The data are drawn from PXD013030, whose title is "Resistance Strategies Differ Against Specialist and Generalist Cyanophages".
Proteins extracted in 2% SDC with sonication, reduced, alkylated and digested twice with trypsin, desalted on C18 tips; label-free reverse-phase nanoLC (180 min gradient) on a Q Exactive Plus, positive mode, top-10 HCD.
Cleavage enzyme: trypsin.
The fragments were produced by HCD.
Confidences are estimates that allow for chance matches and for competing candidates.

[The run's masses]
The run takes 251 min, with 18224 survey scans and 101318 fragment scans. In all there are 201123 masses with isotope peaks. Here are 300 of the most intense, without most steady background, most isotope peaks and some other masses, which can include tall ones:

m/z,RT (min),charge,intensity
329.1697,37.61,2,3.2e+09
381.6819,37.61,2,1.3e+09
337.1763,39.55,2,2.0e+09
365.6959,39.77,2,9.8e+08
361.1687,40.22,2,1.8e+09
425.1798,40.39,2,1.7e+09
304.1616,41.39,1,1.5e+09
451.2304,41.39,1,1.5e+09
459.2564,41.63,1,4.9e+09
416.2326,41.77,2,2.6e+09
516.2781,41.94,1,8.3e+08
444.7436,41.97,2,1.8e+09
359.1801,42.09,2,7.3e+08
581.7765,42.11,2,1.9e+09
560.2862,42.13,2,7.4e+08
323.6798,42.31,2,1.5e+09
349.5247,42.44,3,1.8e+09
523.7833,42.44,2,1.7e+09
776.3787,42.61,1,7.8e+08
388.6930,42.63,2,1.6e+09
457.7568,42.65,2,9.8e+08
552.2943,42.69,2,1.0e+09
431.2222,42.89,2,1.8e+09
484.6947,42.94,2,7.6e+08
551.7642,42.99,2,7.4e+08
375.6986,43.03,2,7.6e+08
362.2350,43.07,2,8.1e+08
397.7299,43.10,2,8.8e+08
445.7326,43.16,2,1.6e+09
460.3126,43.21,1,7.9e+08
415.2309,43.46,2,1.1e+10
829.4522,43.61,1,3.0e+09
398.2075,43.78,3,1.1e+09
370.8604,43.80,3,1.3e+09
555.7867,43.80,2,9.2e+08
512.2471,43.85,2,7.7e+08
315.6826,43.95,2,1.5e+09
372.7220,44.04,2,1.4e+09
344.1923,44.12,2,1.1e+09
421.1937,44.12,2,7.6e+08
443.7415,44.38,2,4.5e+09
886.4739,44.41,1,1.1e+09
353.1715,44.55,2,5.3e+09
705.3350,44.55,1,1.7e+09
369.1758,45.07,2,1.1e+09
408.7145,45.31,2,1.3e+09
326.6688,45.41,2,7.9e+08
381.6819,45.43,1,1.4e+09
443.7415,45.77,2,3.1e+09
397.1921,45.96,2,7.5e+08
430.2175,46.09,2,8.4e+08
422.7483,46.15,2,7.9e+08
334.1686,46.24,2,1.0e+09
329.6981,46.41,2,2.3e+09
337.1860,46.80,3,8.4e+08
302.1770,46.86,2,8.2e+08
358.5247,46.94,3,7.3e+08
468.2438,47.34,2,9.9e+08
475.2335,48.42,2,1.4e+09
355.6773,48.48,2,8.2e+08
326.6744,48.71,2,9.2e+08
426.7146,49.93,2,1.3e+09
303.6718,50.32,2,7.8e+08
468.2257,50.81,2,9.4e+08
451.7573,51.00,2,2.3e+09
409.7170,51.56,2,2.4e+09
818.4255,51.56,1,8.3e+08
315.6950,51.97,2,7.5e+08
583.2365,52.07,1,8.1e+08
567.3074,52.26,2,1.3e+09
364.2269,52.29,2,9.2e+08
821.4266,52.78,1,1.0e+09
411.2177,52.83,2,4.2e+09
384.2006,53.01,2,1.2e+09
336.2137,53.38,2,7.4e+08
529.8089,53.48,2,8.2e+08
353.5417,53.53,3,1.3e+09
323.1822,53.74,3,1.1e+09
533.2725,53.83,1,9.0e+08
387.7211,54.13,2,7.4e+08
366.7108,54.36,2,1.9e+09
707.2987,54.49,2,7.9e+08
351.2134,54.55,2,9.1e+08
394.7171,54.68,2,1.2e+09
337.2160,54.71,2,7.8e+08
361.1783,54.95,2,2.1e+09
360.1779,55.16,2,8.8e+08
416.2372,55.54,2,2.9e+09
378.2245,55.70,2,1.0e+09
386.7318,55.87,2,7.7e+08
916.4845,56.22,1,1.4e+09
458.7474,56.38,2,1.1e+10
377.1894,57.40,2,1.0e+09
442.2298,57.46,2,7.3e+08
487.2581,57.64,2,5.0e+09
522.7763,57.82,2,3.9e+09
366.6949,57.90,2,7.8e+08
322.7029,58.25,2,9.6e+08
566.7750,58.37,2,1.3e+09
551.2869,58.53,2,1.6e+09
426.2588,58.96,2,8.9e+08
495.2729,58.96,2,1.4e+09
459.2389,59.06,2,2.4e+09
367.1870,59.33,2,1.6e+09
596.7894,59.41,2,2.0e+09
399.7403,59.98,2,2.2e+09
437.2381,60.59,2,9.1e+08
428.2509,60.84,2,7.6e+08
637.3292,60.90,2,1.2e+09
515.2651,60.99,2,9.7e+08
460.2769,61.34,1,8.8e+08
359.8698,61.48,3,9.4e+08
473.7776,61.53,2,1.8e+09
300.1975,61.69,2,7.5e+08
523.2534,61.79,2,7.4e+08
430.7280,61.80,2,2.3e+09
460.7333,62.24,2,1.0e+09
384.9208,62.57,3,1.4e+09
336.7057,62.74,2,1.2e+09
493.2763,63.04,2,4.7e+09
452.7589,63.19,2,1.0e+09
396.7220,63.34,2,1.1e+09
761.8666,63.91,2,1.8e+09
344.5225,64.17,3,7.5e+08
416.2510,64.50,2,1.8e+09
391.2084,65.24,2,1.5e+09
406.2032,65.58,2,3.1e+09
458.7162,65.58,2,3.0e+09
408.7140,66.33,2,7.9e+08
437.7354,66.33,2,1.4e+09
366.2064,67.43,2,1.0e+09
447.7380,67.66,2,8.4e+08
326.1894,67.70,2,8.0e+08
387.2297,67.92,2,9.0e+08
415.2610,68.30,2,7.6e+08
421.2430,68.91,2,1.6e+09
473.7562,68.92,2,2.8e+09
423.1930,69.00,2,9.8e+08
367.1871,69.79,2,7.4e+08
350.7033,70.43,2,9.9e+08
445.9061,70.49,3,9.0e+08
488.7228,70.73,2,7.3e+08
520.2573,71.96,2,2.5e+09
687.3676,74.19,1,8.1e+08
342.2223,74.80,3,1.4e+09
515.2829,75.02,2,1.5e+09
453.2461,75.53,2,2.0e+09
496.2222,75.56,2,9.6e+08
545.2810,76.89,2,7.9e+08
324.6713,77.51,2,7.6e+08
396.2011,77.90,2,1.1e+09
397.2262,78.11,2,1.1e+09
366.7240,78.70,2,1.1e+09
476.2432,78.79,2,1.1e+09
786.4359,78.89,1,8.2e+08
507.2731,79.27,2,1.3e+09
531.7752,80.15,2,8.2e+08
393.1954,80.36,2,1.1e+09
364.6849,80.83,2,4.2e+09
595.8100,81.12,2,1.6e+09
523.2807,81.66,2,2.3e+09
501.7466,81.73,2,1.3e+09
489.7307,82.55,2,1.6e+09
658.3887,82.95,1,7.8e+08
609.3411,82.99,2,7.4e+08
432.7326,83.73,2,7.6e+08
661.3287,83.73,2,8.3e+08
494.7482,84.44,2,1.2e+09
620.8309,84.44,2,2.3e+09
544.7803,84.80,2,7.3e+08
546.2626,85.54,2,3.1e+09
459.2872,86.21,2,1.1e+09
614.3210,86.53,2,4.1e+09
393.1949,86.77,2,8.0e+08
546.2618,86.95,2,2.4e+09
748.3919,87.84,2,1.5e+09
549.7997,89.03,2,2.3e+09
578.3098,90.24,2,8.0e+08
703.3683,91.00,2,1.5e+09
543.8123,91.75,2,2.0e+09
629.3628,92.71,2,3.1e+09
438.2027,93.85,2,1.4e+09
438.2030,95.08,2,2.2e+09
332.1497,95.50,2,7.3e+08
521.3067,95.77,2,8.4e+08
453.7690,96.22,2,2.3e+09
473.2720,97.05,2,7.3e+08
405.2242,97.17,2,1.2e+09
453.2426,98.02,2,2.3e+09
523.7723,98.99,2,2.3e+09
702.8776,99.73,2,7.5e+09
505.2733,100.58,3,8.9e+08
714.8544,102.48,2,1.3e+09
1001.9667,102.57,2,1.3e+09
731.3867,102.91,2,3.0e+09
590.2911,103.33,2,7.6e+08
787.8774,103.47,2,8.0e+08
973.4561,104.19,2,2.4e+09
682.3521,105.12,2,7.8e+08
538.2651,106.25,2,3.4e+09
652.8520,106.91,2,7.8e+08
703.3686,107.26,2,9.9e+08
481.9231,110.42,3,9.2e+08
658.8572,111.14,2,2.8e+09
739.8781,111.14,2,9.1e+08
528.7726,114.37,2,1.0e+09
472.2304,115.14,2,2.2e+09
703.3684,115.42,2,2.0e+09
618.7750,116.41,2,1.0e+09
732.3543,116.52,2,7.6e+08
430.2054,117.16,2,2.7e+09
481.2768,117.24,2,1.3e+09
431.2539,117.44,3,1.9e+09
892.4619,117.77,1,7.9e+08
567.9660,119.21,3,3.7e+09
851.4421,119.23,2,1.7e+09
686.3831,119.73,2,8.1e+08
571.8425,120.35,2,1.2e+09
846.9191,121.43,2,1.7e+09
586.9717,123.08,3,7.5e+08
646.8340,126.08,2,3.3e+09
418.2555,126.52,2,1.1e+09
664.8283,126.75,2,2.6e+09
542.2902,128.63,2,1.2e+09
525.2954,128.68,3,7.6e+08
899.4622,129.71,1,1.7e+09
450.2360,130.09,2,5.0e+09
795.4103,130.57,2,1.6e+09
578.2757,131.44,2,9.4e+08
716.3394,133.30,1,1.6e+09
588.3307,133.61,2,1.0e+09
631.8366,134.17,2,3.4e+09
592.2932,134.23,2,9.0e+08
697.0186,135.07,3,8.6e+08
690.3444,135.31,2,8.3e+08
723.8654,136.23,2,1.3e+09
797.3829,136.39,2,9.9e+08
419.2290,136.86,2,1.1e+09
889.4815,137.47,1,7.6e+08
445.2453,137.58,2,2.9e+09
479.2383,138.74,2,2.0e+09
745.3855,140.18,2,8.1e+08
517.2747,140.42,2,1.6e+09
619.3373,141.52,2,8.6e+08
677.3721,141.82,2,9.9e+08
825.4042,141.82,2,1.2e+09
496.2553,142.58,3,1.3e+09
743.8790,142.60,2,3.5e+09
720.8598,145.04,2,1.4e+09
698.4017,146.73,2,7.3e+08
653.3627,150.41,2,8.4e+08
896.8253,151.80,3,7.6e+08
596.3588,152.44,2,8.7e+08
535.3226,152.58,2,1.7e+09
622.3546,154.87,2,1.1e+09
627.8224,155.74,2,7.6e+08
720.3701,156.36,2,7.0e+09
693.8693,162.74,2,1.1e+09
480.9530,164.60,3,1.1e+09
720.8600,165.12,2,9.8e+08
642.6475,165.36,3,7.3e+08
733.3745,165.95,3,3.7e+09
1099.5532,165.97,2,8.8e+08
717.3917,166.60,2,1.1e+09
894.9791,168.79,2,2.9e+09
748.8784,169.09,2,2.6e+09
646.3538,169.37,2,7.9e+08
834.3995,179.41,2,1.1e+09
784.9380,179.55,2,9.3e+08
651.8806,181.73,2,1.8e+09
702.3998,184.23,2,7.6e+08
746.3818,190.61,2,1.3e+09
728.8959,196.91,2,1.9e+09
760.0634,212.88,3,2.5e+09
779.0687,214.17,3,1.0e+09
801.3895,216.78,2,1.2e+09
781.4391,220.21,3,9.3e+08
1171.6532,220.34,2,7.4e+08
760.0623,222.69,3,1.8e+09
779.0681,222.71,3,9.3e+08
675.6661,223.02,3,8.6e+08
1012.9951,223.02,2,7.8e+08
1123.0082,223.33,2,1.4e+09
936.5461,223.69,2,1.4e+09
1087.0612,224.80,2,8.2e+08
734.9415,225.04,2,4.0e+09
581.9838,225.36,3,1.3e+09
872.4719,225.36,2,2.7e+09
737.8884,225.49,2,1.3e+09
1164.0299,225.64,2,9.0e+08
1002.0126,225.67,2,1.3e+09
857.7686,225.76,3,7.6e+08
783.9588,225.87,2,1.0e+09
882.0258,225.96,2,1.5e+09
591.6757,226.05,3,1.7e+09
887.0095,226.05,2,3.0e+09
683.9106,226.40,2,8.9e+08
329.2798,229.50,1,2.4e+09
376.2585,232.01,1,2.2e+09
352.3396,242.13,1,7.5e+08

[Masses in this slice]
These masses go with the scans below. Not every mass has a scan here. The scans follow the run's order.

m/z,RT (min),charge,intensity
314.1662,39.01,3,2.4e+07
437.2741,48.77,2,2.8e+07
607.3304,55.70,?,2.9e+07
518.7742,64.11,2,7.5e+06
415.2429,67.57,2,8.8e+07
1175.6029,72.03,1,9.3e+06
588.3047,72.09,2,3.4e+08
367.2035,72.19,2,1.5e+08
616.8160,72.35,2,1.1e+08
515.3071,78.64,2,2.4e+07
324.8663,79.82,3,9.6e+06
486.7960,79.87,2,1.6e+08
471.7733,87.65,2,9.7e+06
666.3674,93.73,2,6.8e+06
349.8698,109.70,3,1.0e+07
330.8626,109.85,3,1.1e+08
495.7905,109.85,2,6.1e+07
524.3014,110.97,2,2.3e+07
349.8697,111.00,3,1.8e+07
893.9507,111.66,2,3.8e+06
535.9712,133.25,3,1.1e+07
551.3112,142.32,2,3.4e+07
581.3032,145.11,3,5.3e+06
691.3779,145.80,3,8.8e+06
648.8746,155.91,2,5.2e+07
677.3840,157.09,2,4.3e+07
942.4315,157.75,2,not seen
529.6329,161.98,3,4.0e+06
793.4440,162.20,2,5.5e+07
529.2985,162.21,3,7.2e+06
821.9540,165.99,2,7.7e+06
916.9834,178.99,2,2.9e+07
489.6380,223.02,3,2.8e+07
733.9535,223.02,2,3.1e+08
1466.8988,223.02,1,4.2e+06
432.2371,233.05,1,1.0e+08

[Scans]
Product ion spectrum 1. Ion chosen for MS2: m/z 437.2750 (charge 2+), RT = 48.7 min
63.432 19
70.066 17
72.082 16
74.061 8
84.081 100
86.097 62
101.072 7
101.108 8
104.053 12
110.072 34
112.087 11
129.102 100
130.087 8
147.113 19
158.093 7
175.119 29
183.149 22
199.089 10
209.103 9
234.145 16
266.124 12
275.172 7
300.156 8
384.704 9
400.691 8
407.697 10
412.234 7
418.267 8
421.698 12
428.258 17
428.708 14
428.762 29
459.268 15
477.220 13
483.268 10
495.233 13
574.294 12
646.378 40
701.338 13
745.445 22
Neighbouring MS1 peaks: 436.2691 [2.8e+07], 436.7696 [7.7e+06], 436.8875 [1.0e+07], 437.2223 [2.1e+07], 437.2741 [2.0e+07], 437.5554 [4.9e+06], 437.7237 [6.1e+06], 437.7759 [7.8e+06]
Call: KVVEALSK, 99%
Fragment annotation: 72.082 -> V immonium, 84.081 -> K-NH3 immonium, 86.097 -> L/I immonium, 101.108 -> a1, 129.102 -> y1-H2O, 130.087 -> y1-NH3, 147.113 -> y1, 234.145 -> y2, 300.156 -> int VEA, 418.267 -> y4, 428.762 -> precursor-NH3++, 646.378 -> y6, 745.445 -> y7

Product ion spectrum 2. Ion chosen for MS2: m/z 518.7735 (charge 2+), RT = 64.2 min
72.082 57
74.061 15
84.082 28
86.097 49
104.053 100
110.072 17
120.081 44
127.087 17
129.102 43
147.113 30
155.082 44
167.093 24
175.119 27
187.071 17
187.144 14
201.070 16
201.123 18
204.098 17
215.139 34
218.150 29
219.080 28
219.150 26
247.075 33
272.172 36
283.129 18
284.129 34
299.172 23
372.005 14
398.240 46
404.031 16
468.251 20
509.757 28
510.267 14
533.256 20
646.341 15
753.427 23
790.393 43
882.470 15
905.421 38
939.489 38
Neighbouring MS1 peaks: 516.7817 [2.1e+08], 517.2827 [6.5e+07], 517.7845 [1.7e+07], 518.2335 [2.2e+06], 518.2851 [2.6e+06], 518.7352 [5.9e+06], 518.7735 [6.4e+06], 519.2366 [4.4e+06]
Call: PGEGGQLPGPK, 99%
Fragment annotation: 84.082 -> K-NH3 immonium, 86.097 -> L/I immonium, 127.087 -> a2, 129.102 -> y1-H2O, 147.113 -> y1, 155.082 -> b2, 299.172 -> int GQL, 398.240 -> y4, 510.267 -> precursor-NH3++, 753.427 -> y8, 882.470 -> y9, 939.489 -> y10

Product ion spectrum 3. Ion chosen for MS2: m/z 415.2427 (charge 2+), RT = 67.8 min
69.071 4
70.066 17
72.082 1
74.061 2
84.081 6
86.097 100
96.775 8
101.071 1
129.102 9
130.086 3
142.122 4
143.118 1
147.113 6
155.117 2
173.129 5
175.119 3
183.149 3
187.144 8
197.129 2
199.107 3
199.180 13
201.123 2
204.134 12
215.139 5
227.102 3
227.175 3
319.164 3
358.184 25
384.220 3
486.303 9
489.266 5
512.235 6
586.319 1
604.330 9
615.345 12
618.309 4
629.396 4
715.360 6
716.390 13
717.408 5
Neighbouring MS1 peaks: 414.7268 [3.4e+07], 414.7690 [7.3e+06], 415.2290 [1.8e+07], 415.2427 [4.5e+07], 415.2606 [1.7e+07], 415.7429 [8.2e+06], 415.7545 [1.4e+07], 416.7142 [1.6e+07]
Call: not identified

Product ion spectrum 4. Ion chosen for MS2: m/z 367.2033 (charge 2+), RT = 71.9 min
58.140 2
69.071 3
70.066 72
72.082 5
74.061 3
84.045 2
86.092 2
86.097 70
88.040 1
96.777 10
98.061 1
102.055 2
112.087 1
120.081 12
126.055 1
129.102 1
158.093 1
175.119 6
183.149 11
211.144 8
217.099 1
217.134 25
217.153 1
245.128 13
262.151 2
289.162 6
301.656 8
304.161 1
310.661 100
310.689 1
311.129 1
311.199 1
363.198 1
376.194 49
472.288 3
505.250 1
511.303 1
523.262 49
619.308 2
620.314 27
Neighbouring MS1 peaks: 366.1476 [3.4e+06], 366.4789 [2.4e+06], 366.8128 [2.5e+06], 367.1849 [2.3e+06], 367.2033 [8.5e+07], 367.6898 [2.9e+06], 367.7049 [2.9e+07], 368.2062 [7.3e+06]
Call: IPFSGGR, 99%
Fragment annotation: 70.066 -> P immonium, 86.097 -> L/I immonium, 112.087 -> R-NH3 immonium, 120.081 -> F immonium, 158.093 -> y1-NH3, 175.119 -> y1, 183.149 -> a2, 211.144 -> b2, 217.134 -> int PF-CO, 245.128 -> int PF, 289.162 -> y3, 301.656 -> y6-H2O++, 310.661 -> y6++, 376.194 -> y4, 505.250 -> y5-H2O, 523.262 -> y5, 620.314 -> y6

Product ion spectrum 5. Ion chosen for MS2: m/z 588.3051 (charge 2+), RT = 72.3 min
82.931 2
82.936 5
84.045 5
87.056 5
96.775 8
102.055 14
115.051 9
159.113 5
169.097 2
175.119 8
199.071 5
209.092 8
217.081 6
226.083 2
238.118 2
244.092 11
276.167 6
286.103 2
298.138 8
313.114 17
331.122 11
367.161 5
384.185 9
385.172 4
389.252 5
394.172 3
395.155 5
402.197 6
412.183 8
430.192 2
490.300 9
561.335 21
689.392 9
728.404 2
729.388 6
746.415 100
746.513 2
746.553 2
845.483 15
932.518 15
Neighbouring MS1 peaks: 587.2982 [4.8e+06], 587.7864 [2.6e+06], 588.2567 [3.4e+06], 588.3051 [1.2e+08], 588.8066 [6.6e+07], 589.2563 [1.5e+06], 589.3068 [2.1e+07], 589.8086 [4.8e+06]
Call: GGESVGQATLTR, 99%
Fragment annotation: 84.045 -> E-H2O immonium, 87.056 -> a2, 102.055 -> E immonium, 115.051 -> b2, 175.119 -> y1, 199.071 -> int ES-H2O, 217.081 -> int ES, 226.083 -> b3-H2O, 244.092 -> b3, 276.167 -> y2, 313.114 -> b4-H2O, 331.122 -> b4, 389.252 -> y3, 402.197 -> a5, 412.183 -> b5-H2O, 430.192 -> b5, 490.300 -> y4, 561.335 -> y5, 689.392 -> y6, 728.404 -> y7-H2O, 729.388 -> y7-NH3, 746.415 -> y7, 845.483 -> y8, 932.518 -> y9

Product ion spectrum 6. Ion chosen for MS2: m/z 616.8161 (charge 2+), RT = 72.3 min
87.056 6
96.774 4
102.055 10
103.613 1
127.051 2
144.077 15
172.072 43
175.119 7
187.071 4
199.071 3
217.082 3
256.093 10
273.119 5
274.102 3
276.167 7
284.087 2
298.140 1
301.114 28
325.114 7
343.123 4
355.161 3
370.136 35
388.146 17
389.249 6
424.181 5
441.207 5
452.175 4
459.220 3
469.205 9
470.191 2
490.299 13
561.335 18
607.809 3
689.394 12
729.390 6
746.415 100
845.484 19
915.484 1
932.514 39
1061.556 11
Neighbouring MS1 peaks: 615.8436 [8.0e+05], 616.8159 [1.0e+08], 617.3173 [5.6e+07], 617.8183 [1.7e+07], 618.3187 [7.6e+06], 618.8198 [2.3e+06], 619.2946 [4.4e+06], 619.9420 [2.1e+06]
Compared with scan 5, this peptide measures about 57.02 Da heavier. The peaks in common include scan 5's y2, y3, y4, y5, y6, y7, y8 and y9. Moved by the same mass: that scan's b2 to 172.072, b3 to 301.114, b4 to 388.146.
Call: [Carbamidomethyl]-GGESVGQATLTR, 70%
Fragment annotation: 87.056 -> a1, 102.055 -> E immonium, 144.077 -> a2, 172.072 -> b2, 175.119 -> y1, 187.071 -> int GE, 199.071 -> int ES-H2O, 217.082 -> int ES, 256.093 -> int GES-H2O, 273.119 -> a3, 274.102 -> int GES, 276.167 -> y2, 301.114 -> b3, 370.136 -> b4-H2O, 388.146 -> b4, 389.249 -> y3, 469.205 -> b5-H2O, 490.299 -> y4, 561.335 -> y5, 607.809 -> precursor-H2O++, 689.394 -> y6, 729.390 -> y7-NH3, 746.415 -> y7, 845.484 -> y8, 915.484 -> y9-NH3, 932.514 -> y9, 1061.556 -> y10

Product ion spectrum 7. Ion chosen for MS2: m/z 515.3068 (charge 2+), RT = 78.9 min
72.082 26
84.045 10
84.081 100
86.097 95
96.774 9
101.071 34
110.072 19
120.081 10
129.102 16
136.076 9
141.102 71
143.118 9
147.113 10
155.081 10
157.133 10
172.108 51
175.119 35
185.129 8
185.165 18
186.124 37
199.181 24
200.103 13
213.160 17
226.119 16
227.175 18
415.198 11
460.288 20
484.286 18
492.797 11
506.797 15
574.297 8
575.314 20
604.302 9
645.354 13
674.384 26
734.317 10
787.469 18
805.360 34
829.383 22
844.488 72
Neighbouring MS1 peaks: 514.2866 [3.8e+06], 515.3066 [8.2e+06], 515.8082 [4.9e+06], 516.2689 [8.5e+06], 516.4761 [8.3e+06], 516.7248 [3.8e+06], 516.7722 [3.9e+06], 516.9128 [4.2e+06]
Call: [Carbamidomethyl]-KGLVDTALR, 55%; else K[Carbamidomethyl]GLVDTALR, 35%
Positional isomers that this scan does not fully resolve.
Fragment annotation, assuming the first: 72.082 -> V immonium, 84.081 -> K-NH3 immonium, 86.097 -> L/I immonium, 175.119 -> y1, 186.124 -> b1, 226.119 -> b2-NH3, 460.288 -> y4, 506.797 -> precursor-NH3++, 575.314 -> y5, 674.384 -> y6, 787.469 -> y7, 844.488 -> y8

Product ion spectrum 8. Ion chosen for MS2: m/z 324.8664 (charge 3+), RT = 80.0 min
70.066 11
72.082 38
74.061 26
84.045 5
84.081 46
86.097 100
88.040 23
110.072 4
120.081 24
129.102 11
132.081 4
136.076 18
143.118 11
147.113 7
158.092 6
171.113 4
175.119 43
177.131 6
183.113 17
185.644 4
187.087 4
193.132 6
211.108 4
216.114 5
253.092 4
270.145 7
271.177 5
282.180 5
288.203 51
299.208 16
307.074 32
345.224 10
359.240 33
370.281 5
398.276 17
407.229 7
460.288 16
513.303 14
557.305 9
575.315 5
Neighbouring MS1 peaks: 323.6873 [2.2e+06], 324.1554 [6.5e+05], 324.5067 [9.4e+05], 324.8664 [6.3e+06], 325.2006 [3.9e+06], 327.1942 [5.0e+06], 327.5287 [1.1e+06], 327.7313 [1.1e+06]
Call: KGLVDTALR, 99%
Fragment annotation: 72.082 -> V immonium, 74.061 -> T immonium, 84.081 -> K-NH3 immonium, 86.097 -> L/I immonium, 88.040 -> D immonium, 143.118 -> int GL-CO, 158.092 -> y1-NH3, 171.113 -> int GL, 175.119 -> y1, 271.177 -> y2-NH3, 282.180 -> b3-NH3, 288.203 -> y2, 299.208 -> b3, 359.240 -> y3, 370.281 -> a4, 398.276 -> b4, 460.288 -> y4, 513.303 -> b5, 557.305 -> y5-H2O, 575.315 -> y5

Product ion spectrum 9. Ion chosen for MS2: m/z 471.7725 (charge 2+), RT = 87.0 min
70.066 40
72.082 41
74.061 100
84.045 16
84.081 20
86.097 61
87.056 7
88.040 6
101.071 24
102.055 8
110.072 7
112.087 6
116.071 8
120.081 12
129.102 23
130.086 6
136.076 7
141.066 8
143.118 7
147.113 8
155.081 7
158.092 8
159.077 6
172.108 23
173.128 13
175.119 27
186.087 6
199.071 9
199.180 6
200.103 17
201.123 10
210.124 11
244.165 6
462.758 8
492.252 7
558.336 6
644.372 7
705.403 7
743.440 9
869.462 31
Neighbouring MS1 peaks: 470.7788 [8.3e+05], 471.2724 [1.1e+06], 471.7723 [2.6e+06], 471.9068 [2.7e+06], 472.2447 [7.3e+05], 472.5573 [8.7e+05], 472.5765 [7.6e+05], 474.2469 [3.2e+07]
Call: QAVLDQLR, 90%
Fragment annotation: 72.082 -> V immonium, 84.045 -> Q-NH3 immonium, 86.097 -> L/I immonium, 88.040 -> D immonium, 101.071 -> a1, 112.087 -> R-NH3 immonium, 158.092 -> y1-NH3, 172.108 -> a2, 175.119 -> y1, 200.103 -> b2, 462.758 -> precursor-H2O++, 644.372 -> y5, 743.440 -> y6

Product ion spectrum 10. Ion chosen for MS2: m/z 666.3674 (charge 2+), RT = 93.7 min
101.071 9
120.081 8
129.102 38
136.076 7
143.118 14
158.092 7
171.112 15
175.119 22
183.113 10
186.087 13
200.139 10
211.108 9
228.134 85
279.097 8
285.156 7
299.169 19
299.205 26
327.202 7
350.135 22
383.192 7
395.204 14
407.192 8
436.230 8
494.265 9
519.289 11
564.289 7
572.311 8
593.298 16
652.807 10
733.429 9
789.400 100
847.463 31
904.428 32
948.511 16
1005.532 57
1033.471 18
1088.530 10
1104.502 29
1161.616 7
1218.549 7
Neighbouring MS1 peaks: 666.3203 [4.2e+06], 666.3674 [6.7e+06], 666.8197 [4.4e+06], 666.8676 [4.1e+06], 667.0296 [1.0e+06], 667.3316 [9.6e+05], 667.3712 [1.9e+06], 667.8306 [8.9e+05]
Call: VAGVGTGGTITGVSR, 99%
Fragment annotation: 143.118 -> a2, 158.092 -> y1-NH3, 171.112 -> b2, 175.119 -> y1, 200.139 -> a3, 228.134 -> b3, 285.156 -> int AGVG, 299.205 -> a4, 327.202 -> b4, 494.265 -> y11-H2O++, 519.289 -> y5, 572.311 -> y13-H2O++, 847.463 -> y9, 948.511 -> y10, 1005.532 -> y11, 1161.616 -> y13

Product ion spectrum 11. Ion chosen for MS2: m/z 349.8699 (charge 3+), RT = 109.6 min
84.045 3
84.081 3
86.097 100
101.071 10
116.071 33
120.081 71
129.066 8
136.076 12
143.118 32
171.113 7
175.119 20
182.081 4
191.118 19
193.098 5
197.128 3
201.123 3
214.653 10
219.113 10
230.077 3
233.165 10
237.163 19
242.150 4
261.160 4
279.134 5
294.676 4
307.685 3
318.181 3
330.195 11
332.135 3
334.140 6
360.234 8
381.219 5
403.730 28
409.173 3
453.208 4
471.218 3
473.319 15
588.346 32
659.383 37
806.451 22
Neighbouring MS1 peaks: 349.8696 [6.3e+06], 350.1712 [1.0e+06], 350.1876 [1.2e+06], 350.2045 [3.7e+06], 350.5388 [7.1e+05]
Call: AGIFADLK[Carbamidomethyl]R, 90%
Fragment annotation: 86.097 -> L/I immonium, 101.071 -> a2, 120.081 -> F immonium, 129.066 -> b2, 143.118 -> int GI-CO, 171.113 -> int GI, 175.119 -> y1, 191.118 -> int FA-CO, 219.113 -> int FA, 233.165 -> int IF-CO, 237.163 -> y3++, 242.150 -> b3, 261.160 -> int IF, 294.676 -> y4++, 318.181 -> int GIF, 330.195 -> y5++, 334.140 -> int FAD, 360.234 -> y2, 403.730 -> y6++, 473.319 -> y3, 588.346 -> y4, 659.383 -> y5, 806.451 -> y6

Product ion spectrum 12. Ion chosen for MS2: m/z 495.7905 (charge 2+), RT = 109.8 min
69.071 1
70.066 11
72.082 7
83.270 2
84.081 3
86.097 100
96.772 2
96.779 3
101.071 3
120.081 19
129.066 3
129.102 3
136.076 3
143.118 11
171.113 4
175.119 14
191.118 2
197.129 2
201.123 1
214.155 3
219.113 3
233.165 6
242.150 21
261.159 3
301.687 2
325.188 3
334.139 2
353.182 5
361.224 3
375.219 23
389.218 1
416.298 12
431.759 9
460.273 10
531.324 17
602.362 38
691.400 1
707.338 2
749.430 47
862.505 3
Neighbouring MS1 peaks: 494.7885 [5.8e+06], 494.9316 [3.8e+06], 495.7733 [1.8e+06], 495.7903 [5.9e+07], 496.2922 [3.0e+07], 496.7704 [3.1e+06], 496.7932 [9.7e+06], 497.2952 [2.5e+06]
Relative to scan 11, the neutral mass is about 57.02 Da lighter. The peaks in common include that scan's b2, b3 and y1. Shifted by that mass, divided by the ion's charge: that scan's y3 to 416.298, y4 to 531.324, y5 to 602.362, y5++ to 301.687, y6 to 749.430.
Call: AGIFADLKR, 99%
Fragment annotation: 84.081 -> K-NH3 immonium, 86.097 -> L/I immonium, 101.071 -> a2, 120.081 -> F immonium, 129.066 -> b2, 143.118 -> int GI-CO, 171.113 -> int GI, 175.119 -> y1, 191.118 -> int FA-CO, 214.155 -> a3, 219.113 -> int FA, 233.165 -> int IF-CO, 242.150 -> b3, 261.159 -> int IF, 301.687 -> y5++, 334.139 -> int FAD, 361.224 -> a4, 375.219 -> y6++, 389.218 -> b4, 416.298 -> y3, 431.759 -> y7++, 460.273 -> y8++, 531.324 -> y4, 602.362 -> y5, 749.430 -> y6

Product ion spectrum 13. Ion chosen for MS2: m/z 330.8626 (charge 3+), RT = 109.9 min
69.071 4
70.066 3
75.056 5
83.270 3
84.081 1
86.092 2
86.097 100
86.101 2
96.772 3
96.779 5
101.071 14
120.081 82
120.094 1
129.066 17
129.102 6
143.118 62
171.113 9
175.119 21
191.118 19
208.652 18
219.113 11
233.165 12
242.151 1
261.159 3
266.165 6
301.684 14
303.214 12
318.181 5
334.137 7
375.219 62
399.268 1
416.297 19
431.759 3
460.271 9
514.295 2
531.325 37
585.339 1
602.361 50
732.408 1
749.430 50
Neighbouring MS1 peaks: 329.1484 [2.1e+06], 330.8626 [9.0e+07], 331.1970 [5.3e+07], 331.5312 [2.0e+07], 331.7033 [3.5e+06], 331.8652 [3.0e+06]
The same neutral mass as scan 12, at another charge and at about the same time. The peaks in common include that scan's y3, y4, y5, y5++, y6, y6++, y7++ and y8++.
Call: AGIFADLKR, 99%
Fragment annotation: 84.081 -> K-NH3 immonium, 86.097 -> L/I immonium, 101.071 -> a2, 120.081 -> F immonium, 129.066 -> b2, 143.118 -> int GI-CO, 171.113 -> int GI, 175.119 -> y1, 191.118 -> int FA-CO, 208.652 -> y3++, 219.113 -> int FA, 233.165 -> int IF-CO, 242.151 -> b3, 261.159 -> int IF, 266.165 -> y4++, 301.684 -> y5++, 303.214 -> y2, 318.181 -> int GIF, 334.137 -> int FAD, 375.219 -> y6++, 399.268 -> y3-NH3, 416.297 -> y3, 431.759 -> y7++, 460.271 -> y8++, 514.295 -> y4-NH3, 531.325 -> y4, 585.339 -> y5-NH3, 602.361 -> y5, 732.408 -> y6-NH3, 749.430 -> y6

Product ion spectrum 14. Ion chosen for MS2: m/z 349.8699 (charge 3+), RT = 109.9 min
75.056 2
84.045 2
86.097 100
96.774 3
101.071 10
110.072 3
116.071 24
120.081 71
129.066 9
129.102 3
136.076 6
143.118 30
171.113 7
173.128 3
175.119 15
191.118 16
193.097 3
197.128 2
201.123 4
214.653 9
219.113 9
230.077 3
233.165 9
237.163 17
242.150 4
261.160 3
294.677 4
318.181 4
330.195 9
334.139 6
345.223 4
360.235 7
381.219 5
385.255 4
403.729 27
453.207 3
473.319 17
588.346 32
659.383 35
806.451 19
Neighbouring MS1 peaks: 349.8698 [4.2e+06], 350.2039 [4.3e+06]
The same precursor as scan 11 and at about the same time. The peaks in common include scan 11's y3, y3++, y4, y4++, y5, y5++, y6 and y6++.
Call: AGIFADLK[Carbamidomethyl]R, 90%
Fragment annotation: 86.097 -> L/I immonium, 101.071 -> a2, 120.081 -> F immonium, 129.066 -> b2, 143.118 -> int GI-CO, 171.113 -> int GI, 175.119 -> y1, 191.118 -> int FA-CO, 219.113 -> int FA, 233.165 -> int IF-CO, 237.163 -> y3++, 242.150 -> b3, 261.160 -> int IF, 294.677 -> y4++, 318.181 -> int GIF, 330.195 -> y5++, 334.139 -> int FAD, 360.235 -> y2, 403.729 -> y6++, 473.319 -> y3, 588.346 -> y4, 659.383 -> y5, 806.451 -> y6

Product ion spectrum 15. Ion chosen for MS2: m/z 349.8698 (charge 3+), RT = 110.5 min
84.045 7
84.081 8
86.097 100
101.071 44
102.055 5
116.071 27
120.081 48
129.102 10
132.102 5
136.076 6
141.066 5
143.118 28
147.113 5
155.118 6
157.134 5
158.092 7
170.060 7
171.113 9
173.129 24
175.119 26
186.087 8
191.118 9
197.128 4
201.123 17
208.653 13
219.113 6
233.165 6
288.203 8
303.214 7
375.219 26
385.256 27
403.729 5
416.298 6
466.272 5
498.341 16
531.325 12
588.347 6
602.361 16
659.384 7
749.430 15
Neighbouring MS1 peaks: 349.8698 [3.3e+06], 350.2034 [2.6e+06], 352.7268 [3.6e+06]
Relative to scan 12, this peptide measures about 57.02 Da heavier. Recurring here: scan 12's y1, y3, y4, y5, y6 and y6++. Shifted by that mass: that scan's b2 to 186.087.
Call: [Carbamidomethyl]-AGIFADLKR, 70%
Fragment annotation: 84.081 -> K-NH3 immonium, 86.097 -> L/I immonium, 101.071 -> a1, 120.081 -> F immonium, 143.118 -> int GI-CO, 158.092 -> a2, 171.113 -> int GI, 175.119 -> y1, 186.087 -> b2, 191.118 -> int FA-CO, 208.653 -> y3++, 219.113 -> int FA, 303.214 -> y2, 375.219 -> y6++, 416.298 -> y3, 531.325 -> y4, 602.361 -> y5, 749.430 -> y6

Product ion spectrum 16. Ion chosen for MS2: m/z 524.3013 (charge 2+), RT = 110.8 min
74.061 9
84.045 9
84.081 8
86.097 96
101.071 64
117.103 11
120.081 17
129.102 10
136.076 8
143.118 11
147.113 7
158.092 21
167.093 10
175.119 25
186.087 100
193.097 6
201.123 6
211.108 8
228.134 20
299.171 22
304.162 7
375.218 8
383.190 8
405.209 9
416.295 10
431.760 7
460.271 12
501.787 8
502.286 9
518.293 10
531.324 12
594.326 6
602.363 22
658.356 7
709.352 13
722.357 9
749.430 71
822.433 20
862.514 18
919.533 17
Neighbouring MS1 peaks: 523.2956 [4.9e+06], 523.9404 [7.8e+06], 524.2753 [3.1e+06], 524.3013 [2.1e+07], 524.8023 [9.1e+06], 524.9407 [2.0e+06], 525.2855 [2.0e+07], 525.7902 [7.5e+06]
Relative to scan 12, this peptide measures about 57.02 Da heavier. Shared peaks include that scan's y1, y3, y4, y5, y6, y6++, y7++ and y8++. Moved by the same mass: scan 12's b2 to 186.087, b3 to 299.171.
Call: [Carbamidomethyl]-AGIFADLKR, 85%
Fragment annotation: 84.081 -> K-NH3 immonium, 86.097 -> L/I immonium, 101.071 -> a1, 120.081 -> F immonium, 158.092 -> a2, 175.119 -> y1, 186.087 -> b2, 299.171 -> b3, 375.218 -> y6++, 416.295 -> y3, 431.760 -> y7++, 460.271 -> y8++, 531.324 -> y4, 602.363 -> y5, 749.430 -> y6, 862.514 -> y7, 919.533 -> y8

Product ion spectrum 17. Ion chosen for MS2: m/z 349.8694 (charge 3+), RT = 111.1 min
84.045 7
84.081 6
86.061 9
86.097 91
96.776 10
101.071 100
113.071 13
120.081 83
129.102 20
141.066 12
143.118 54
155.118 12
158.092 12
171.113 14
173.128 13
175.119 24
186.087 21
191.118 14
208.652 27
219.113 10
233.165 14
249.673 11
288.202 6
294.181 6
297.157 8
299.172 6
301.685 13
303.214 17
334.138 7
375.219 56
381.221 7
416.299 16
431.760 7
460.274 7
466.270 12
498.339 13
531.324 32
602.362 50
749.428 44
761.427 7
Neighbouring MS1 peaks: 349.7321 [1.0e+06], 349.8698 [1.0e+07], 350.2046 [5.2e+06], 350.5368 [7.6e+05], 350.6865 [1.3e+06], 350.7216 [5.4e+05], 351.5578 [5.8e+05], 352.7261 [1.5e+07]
The same neutral mass as scan 16, in a different charge state and at about the same time. Shared peaks include that scan's y1, y3, y4, y5, y6, y6++, y7++ and y8++.
Call: [Carbamidomethyl]-AGIFADLKR, 85%
Fragment annotation: 84.081 -> K-NH3 immonium, 86.097 -> L/I immonium, 101.071 -> a1, 120.081 -> F immonium, 143.118 -> int GI-CO, 158.092 -> a2, 171.113 -> int GI, 175.119 -> y1, 186.087 -> b2, 191.118 -> int FA-CO, 208.652 -> y3++, 219.113 -> int FA, 299.172 -> b3, 301.685 -> y5++, 303.214 -> y2, 334.138 -> int FAD, 375.219 -> y6++, 416.299 -> y3, 431.760 -> y7++, 460.274 -> y8++, 531.324 -> y4, 602.362 -> y5, 749.428 -> y6

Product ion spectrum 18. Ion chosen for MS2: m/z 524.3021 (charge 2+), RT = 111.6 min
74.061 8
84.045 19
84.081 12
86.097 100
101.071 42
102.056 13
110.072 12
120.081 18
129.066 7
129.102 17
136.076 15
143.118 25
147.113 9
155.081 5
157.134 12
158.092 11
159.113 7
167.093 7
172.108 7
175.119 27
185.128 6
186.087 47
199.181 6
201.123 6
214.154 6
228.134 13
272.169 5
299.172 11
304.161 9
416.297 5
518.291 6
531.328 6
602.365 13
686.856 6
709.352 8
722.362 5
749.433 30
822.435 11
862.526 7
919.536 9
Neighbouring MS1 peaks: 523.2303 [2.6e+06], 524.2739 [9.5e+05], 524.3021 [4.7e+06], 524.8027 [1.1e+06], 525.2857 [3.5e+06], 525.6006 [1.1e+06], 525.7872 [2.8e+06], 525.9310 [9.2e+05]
The same precursor as scan 16. Recurring here: scan 16's b3, y1, y3, y4, y5, y6, y7 and y8.
Call: [Carbamidomethyl]-AGIFADLKR, 85%
Fragment annotation: 84.081 -> K-NH3 immonium, 86.097 -> L/I immonium, 101.071 -> a1, 120.081 -> F immonium, 129.066 -> b1, 158.092 -> a2, 175.119 -> y1, 186.087 -> b2, 299.172 -> b3, 416.297 -> y3, 531.328 -> y4, 602.365 -> y5, 749.433 -> y6, 862.526 -> y7, 919.536 -> y8

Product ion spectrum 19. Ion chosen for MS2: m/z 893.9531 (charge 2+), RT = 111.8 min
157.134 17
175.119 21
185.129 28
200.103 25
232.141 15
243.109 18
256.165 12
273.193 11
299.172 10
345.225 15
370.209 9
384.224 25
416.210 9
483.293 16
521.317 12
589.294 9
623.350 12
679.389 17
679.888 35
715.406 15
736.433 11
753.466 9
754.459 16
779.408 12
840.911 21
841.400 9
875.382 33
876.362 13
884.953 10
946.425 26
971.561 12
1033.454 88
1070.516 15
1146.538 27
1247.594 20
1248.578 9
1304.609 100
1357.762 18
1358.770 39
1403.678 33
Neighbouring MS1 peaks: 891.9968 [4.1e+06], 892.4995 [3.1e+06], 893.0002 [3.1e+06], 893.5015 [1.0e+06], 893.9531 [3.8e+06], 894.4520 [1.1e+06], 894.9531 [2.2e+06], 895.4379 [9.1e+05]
Call: AIAQVGTISAGNDEEVGR, 99%
Fragment annotation: 157.134 -> a2, 175.119 -> y1, 185.129 -> b2, 200.103 -> int AQ, 232.141 -> y2, 243.109 -> int AGN, 256.165 -> b3, 299.172 -> int AQV, 384.224 -> b4, 483.293 -> b5, 589.294 -> y5, 623.350 -> b7-H2O, 736.433 -> b8-H2O, 875.382 -> y8, 884.953 -> precursor-H2O++, 946.425 -> y9, 1033.454 -> y10, 1146.538 -> y11, 1247.594 -> y12, 1304.609 -> y13, 1403.678 -> y14

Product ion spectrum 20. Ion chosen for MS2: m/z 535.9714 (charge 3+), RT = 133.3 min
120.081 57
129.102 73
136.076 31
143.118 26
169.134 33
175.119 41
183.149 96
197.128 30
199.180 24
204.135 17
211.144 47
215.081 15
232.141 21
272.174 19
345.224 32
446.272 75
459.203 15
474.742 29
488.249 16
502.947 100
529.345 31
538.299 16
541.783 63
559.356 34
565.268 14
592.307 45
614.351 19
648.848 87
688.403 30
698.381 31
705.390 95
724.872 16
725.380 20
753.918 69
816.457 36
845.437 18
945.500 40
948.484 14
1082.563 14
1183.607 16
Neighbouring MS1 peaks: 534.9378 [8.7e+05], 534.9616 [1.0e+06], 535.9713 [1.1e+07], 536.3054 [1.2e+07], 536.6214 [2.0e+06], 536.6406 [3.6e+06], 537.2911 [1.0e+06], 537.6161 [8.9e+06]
Call: VPLLTHEQEITLGR, 99%
Fragment annotation: 169.134 -> a2, 175.119 -> y1, 183.149 -> int PL-CO, 197.128 -> b2, 211.144 -> int PL, 232.141 -> y2, 345.224 -> y3, 446.272 -> y4, 502.947 -> y13+++, 541.783 -> y9++, 559.356 -> y5, 592.307 -> y10++, 648.848 -> y11++, 688.403 -> y6, 705.390 -> y12++, 753.918 -> y13++, 816.457 -> y7, 945.500 -> y8, 1082.563 -> y9, 1183.607 -> y10

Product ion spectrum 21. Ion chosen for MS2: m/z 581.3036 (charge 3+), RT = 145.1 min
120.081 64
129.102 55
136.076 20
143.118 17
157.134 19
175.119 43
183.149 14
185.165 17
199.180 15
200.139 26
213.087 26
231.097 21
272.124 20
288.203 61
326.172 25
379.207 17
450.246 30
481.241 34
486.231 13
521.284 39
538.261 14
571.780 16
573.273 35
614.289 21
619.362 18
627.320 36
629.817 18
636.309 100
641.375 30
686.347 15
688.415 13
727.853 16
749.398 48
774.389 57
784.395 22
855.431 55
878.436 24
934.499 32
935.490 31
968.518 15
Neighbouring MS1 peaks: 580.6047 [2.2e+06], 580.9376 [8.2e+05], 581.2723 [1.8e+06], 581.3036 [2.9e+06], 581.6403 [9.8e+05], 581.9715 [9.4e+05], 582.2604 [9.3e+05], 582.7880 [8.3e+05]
Call: no confident match

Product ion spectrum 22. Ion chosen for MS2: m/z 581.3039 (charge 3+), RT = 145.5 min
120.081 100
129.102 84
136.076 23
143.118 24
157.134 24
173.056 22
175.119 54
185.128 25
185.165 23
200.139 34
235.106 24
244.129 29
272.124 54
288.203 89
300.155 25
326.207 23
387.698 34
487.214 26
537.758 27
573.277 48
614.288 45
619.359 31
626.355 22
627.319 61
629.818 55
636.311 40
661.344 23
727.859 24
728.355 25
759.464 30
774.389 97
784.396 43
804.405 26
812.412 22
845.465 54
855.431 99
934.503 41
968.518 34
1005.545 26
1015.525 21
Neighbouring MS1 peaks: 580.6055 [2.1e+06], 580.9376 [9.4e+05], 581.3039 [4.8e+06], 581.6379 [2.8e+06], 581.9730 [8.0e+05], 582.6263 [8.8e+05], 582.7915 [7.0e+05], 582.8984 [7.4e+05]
Call: no confident match

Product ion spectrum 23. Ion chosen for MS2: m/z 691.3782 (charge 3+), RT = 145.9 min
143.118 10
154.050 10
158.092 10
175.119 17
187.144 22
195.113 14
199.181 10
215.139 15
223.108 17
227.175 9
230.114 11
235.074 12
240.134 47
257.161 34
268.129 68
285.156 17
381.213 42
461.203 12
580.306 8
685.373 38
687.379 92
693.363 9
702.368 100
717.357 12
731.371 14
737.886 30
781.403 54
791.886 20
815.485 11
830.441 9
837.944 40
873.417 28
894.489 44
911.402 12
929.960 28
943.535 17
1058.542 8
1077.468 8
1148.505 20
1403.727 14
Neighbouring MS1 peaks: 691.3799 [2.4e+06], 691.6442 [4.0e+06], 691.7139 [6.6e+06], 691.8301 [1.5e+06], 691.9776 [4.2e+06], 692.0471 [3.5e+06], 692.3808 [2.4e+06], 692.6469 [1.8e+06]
Call: LVRLDAPFTDQKPGTSGLR isolated at M+1, 90%
Fragment annotation: 158.092 -> y1-NH3, 175.119 -> y1, 461.203 -> int PFTD, 580.306 -> y11++, 685.373 -> precursor-NH3+++, 687.379 -> y7, 693.363 -> y13-H2O++, 702.368 -> y13++, 717.357 -> int PFTDQK, 737.886 -> y14++, 943.535 -> y9, 1403.727 -> y13

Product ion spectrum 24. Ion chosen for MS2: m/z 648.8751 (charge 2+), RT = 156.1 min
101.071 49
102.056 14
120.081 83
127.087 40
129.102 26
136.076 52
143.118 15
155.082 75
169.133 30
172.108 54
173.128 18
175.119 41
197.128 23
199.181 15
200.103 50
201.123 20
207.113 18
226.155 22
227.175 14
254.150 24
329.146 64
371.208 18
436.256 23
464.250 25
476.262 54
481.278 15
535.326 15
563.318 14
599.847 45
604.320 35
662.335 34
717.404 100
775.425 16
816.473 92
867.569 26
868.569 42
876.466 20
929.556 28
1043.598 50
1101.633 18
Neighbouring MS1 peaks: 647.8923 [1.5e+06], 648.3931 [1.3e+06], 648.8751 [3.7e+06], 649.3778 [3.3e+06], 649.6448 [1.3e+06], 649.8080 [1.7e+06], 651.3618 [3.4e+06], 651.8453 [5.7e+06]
Call: GPVNLVIQPGFR, 99%
Fragment annotation: 101.071 -> Q immonium, 120.081 -> F immonium, 127.087 -> a2, 155.082 -> b2, 169.133 -> int PV-CO, 175.119 -> y1, 197.128 -> int PV, 226.155 -> a3, 254.150 -> b3, 464.250 -> b5-NH3, 476.262 -> y4, 481.278 -> b5, 563.318 -> b6-NH3, 604.320 -> y5, 717.404 -> y6, 816.473 -> y7, 929.556 -> y8, 1043.598 -> y9

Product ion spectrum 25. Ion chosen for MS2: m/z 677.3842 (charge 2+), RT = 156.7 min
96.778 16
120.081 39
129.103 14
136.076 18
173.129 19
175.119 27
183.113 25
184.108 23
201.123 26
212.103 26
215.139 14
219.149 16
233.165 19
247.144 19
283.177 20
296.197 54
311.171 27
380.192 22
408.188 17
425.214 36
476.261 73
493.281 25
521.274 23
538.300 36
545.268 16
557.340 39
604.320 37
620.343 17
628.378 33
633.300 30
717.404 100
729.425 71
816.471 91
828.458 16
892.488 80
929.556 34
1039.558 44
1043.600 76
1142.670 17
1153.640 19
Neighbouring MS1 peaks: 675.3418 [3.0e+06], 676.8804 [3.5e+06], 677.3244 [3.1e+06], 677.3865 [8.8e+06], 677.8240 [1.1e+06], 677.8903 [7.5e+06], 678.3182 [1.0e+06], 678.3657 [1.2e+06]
Relative to scan 24, the neutral mass is about 57.02 Da heavier. Shared peaks include that scan's y1, y4, y5, y6, y7, y8 and y9. Shifted by that mass: that scan's b2 to 212.103, b3 to 311.171, b5 to 538.300.
Call: [Carbamidomethyl]-GPVNLVIQPGFR, 55%
Fragment annotation: 120.081 -> F immonium, 175.119 -> y1, 184.108 -> a2, 212.103 -> b2, 283.177 -> a3, 311.171 -> b3, 408.188 -> b4-NH3, 425.214 -> b4, 476.261 -> y4, 521.274 -> b5-NH3, 538.300 -> b5, 604.320 -> y5, 620.343 -> b6-NH3, 717.404 -> y6, 816.471 -> y7, 929.556 -> y8, 1043.600 -> y9, 1142.670 -> y10

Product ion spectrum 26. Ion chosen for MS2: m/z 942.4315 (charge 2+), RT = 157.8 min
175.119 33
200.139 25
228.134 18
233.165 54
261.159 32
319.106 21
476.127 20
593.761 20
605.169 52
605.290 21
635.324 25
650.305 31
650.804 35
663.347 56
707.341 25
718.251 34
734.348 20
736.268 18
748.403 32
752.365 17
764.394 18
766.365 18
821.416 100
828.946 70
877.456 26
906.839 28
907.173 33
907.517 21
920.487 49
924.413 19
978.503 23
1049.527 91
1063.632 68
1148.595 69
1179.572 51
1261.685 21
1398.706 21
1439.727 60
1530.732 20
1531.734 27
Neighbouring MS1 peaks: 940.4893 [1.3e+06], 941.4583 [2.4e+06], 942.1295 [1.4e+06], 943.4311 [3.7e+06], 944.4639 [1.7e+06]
Call: EC[Carbamidomethyl]GM[Oxidation]ELVEVGTPYLDR, 99%
Fragment annotation: 175.119 -> y1, 319.106 -> a3, 476.127 -> b4-H2O, 605.169 -> b5-H2O, 663.347 -> y5, 718.251 -> b6-H2O, 736.268 -> b6, 764.394 -> y6, 821.416 -> y7, 920.487 -> y8, 1049.527 -> y9, 1148.595 -> y10, 1261.685 -> y11

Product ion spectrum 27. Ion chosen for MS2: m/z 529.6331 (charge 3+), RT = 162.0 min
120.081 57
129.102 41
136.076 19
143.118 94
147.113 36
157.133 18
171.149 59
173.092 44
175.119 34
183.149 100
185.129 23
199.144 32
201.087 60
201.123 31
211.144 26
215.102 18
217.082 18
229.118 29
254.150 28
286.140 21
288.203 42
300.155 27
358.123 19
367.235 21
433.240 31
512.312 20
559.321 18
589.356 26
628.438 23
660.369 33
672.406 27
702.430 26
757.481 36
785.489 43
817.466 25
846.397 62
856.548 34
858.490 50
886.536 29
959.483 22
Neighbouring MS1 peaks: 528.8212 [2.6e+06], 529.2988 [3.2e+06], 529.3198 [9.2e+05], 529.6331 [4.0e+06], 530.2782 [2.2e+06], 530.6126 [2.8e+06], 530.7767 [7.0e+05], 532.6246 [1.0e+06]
Call: VADLLVSEVNITANK isolated at M+1, 80%
Fragment annotation: 129.102 -> y1-H2O, 143.118 -> a2, 147.113 -> y1, 286.140 -> b3, 433.240 -> y4, 512.312 -> b5, 660.369 -> y6

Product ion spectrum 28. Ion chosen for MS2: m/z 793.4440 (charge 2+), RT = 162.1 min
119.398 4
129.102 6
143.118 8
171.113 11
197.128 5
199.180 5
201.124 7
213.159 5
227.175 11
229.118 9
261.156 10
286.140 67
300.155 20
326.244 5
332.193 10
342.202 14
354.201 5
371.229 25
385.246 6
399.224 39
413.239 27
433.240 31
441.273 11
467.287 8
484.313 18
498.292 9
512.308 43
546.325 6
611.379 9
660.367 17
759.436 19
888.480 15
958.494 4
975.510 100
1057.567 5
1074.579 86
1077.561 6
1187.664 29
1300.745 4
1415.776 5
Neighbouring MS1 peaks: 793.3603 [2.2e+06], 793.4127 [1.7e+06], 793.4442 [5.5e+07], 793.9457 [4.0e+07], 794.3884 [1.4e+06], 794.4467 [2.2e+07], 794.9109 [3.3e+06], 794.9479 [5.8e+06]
Call: VADLLVSEVNITANK, 99%
Fragment annotation: 129.102 -> y1-H2O, 143.118 -> a2, 171.113 -> b2, 199.180 -> int LL-CO, 201.124 -> int DL-CO, 213.159 -> int LV, 227.175 -> int LL, 229.118 -> int DL, 261.156 -> y2, 286.140 -> b3, 300.155 -> int ADL, 326.244 -> int LLV, 332.193 -> y3, 342.202 -> int DLL, 371.229 -> a4, 399.224 -> b4, 413.239 -> int ADLL, 433.240 -> y4, 441.273 -> int DLLV, 484.313 -> a5, 512.308 -> b5, 546.325 -> y5, 611.379 -> b6, 660.367 -> y6, 759.436 -> y7, 888.480 -> y8, 975.510 -> y9, 1074.579 -> y10, 1187.664 -> y11, 1300.745 -> y12, 1415.776 -> y13

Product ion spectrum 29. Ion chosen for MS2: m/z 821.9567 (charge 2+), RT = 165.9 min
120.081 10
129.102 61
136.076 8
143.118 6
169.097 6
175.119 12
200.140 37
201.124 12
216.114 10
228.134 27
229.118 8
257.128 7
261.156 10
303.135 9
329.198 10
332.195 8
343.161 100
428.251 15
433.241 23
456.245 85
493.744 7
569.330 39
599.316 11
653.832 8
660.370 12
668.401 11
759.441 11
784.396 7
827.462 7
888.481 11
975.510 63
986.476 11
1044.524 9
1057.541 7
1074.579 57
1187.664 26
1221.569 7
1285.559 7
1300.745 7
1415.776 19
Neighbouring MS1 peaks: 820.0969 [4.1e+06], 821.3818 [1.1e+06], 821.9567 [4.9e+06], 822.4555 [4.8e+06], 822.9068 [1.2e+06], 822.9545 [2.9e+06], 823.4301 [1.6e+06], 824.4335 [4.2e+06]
Relative to scan 28, the neutral mass is about 57.03 Da heavier. The peaks in common include that scan's y6, y7, y8, y9, y10, y11, y12 and y13. Shifted by that mass: scan 28's b2 to 228.134, b3 to 343.161, b4 to 456.245, b5 to 569.330, b6 to 668.401.
Call: [Carbamidomethyl]-VADLLVSEVNITANK, 70%
Fragment annotation: 129.102 -> a1, 200.140 -> a2, 201.124 -> int DL-CO, 228.134 -> b2, 229.118 -> int DL, 261.156 -> y2, 332.195 -> y3, 343.161 -> b3, 428.251 -> a4, 433.241 -> y4, 456.245 -> b4, 569.330 -> b5, 660.370 -> y6, 668.401 -> b6, 759.441 -> y7, 888.481 -> y8, 975.510 -> y9, 1074.579 -> y10, 1187.664 -> y11, 1300.745 -> y12, 1415.776 -> y13

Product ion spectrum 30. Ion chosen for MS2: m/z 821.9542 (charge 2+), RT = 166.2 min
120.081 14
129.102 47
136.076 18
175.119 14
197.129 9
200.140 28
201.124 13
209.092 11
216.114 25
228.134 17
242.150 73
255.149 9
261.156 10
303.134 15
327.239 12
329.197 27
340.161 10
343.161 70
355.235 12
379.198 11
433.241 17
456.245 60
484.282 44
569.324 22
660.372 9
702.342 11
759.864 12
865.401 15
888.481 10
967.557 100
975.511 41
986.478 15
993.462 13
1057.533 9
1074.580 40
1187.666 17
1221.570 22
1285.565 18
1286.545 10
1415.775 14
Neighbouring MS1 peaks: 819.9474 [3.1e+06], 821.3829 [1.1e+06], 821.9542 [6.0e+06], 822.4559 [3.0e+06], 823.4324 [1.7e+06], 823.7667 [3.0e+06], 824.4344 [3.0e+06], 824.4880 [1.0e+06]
Against scan 28, the neutral mass is about 57.02 Da heavier. Recurring here: scan 28's y2, y4, y6, y8, y9, y10, y11 and y13. Shifted by that mass: that scan's b2 to 228.134, b3 to 343.161, b4 to 456.245.
Call: [Carbamidomethyl]-VADLLVSEVNITANK, 70%
Fragment annotation: 129.102 -> a1, 200.140 -> a2, 228.134 -> b2, 261.156 -> y2, 343.161 -> b3, 433.241 -> y4, 456.245 -> b4, 660.372 -> y6, 888.481 -> y8, 975.511 -> y9, 1074.580 -> y10, 1187.666 -> y11, 1415.775 -> y13

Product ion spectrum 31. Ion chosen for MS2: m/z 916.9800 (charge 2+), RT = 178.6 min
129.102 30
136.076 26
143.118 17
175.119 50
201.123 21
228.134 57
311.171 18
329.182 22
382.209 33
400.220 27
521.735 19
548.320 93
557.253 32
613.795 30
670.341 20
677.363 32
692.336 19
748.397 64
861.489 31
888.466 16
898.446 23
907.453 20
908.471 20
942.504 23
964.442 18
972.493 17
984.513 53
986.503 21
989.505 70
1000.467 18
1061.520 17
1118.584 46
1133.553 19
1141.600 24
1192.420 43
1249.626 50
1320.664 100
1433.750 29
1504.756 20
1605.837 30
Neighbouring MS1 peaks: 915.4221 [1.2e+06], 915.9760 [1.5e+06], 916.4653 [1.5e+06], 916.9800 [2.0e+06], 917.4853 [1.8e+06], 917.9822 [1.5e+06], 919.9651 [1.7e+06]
Call: VQTAIAMQE[Methyl]VAEPYIR, 65%
Fragment annotation: 136.076 -> Y immonium, 175.119 -> y1, 228.134 -> b2, 311.171 -> b3-H2O, 329.182 -> b3, 382.209 -> b4-H2O, 400.220 -> b4, 548.320 -> y4, 677.363 -> y5, 748.397 -> y6, 908.471 -> precursor-NH3++, 986.503 -> b9, 1118.584 -> y9, 1249.626 -> y10, 1320.664 -> y11, 1433.750 -> y12, 1605.837 -> y14

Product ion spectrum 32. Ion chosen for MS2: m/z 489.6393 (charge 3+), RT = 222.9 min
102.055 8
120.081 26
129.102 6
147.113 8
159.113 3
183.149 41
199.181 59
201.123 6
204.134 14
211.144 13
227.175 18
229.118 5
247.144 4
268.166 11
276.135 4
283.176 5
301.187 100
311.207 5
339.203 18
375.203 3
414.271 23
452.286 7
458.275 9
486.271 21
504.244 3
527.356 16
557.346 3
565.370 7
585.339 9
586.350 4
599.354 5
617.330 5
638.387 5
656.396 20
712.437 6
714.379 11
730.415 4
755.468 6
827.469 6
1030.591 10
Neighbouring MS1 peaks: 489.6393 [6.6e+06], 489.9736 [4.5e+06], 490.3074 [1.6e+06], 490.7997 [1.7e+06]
Call: IIPIGAFVEILPGK, 99%
Fragment annotation: 102.055 -> E immonium, 120.081 -> F immonium, 129.102 -> y1-H2O, 147.113 -> y1, 183.149 -> int IP-CO, 199.181 -> a2, 201.123 -> int VE-CO, 204.134 -> y2, 211.144 -> int IP, 227.175 -> b2, 229.118 -> int VE, 247.144 -> int FV, 268.166 -> int PIG, 276.135 -> int GAF, 283.176 -> y3-H2O, 301.187 -> y3, 339.203 -> int PIGA, 375.203 -> int GAFV, 414.271 -> y4, 486.271 -> int PIGAF, 527.356 -> y5, 565.370 -> b6, 585.339 -> int PIGAFV, 638.387 -> y6-H2O, 656.396 -> y6, 712.437 -> b7, 755.468 -> y7, 1030.591 -> y10

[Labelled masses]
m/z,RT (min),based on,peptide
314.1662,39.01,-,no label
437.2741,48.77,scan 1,KVVEALSK
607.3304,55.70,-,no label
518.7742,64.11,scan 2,PGEGGQLPGPK
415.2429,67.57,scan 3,no label
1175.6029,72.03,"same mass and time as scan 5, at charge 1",GGESVGQATLTR
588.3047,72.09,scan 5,GGESVGQATLTR
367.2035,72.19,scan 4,IPFSGGR
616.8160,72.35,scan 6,[Carbamidomethyl]-GGESVGQATLTR (uncertain)
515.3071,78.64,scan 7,[Carbamidomethyl]-KGLVDTALR (site uncertain)
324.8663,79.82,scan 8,KGLVDTALR
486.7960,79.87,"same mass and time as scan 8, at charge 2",KGLVDTALR
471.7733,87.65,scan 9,QAVLDQLR
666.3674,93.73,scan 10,VAGVGTGGTITGVSR
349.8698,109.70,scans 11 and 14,AGIFADLK[Carbamidomethyl]R
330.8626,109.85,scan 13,AGIFADLKR
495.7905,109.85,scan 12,AGIFADLKR
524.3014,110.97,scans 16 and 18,[Carbamidomethyl]-AGIFADLKR
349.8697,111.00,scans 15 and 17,[Carbamidomethyl]-AGIFADLKR
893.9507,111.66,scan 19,AIAQVGTISAGNDEEVGR
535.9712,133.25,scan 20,VPLLTHEQEITLGR
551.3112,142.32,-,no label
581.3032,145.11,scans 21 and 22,no label
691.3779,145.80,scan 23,LVRLDAPFTDQKPGTSGLR isolated at M+1
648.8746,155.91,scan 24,GPVNLVIQPGFR
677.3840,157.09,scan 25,[Carbamidomethyl]-GPVNLVIQPGFR (uncertain)
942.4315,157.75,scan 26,EC[Carbamidomethyl]GM[Oxidation]ELVEVGTPYLDR
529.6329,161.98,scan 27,VADLLVSEVNITANK isolated at M+1 (uncertain)
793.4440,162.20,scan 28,VADLLVSEVNITANK
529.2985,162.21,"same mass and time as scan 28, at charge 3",VADLLVSEVNITANK
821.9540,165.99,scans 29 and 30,[Carbamidomethyl]-VADLLVSEVNITANK (uncertain)
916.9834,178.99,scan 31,VQTAIAMQE[Methyl]VAEPYIR (uncertain)
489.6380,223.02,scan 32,IIPIGAFVEILPGK
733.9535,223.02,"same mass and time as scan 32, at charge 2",IIPIGAFVEILPGK
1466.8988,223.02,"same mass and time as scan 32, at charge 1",IIPIGAFVEILPGK
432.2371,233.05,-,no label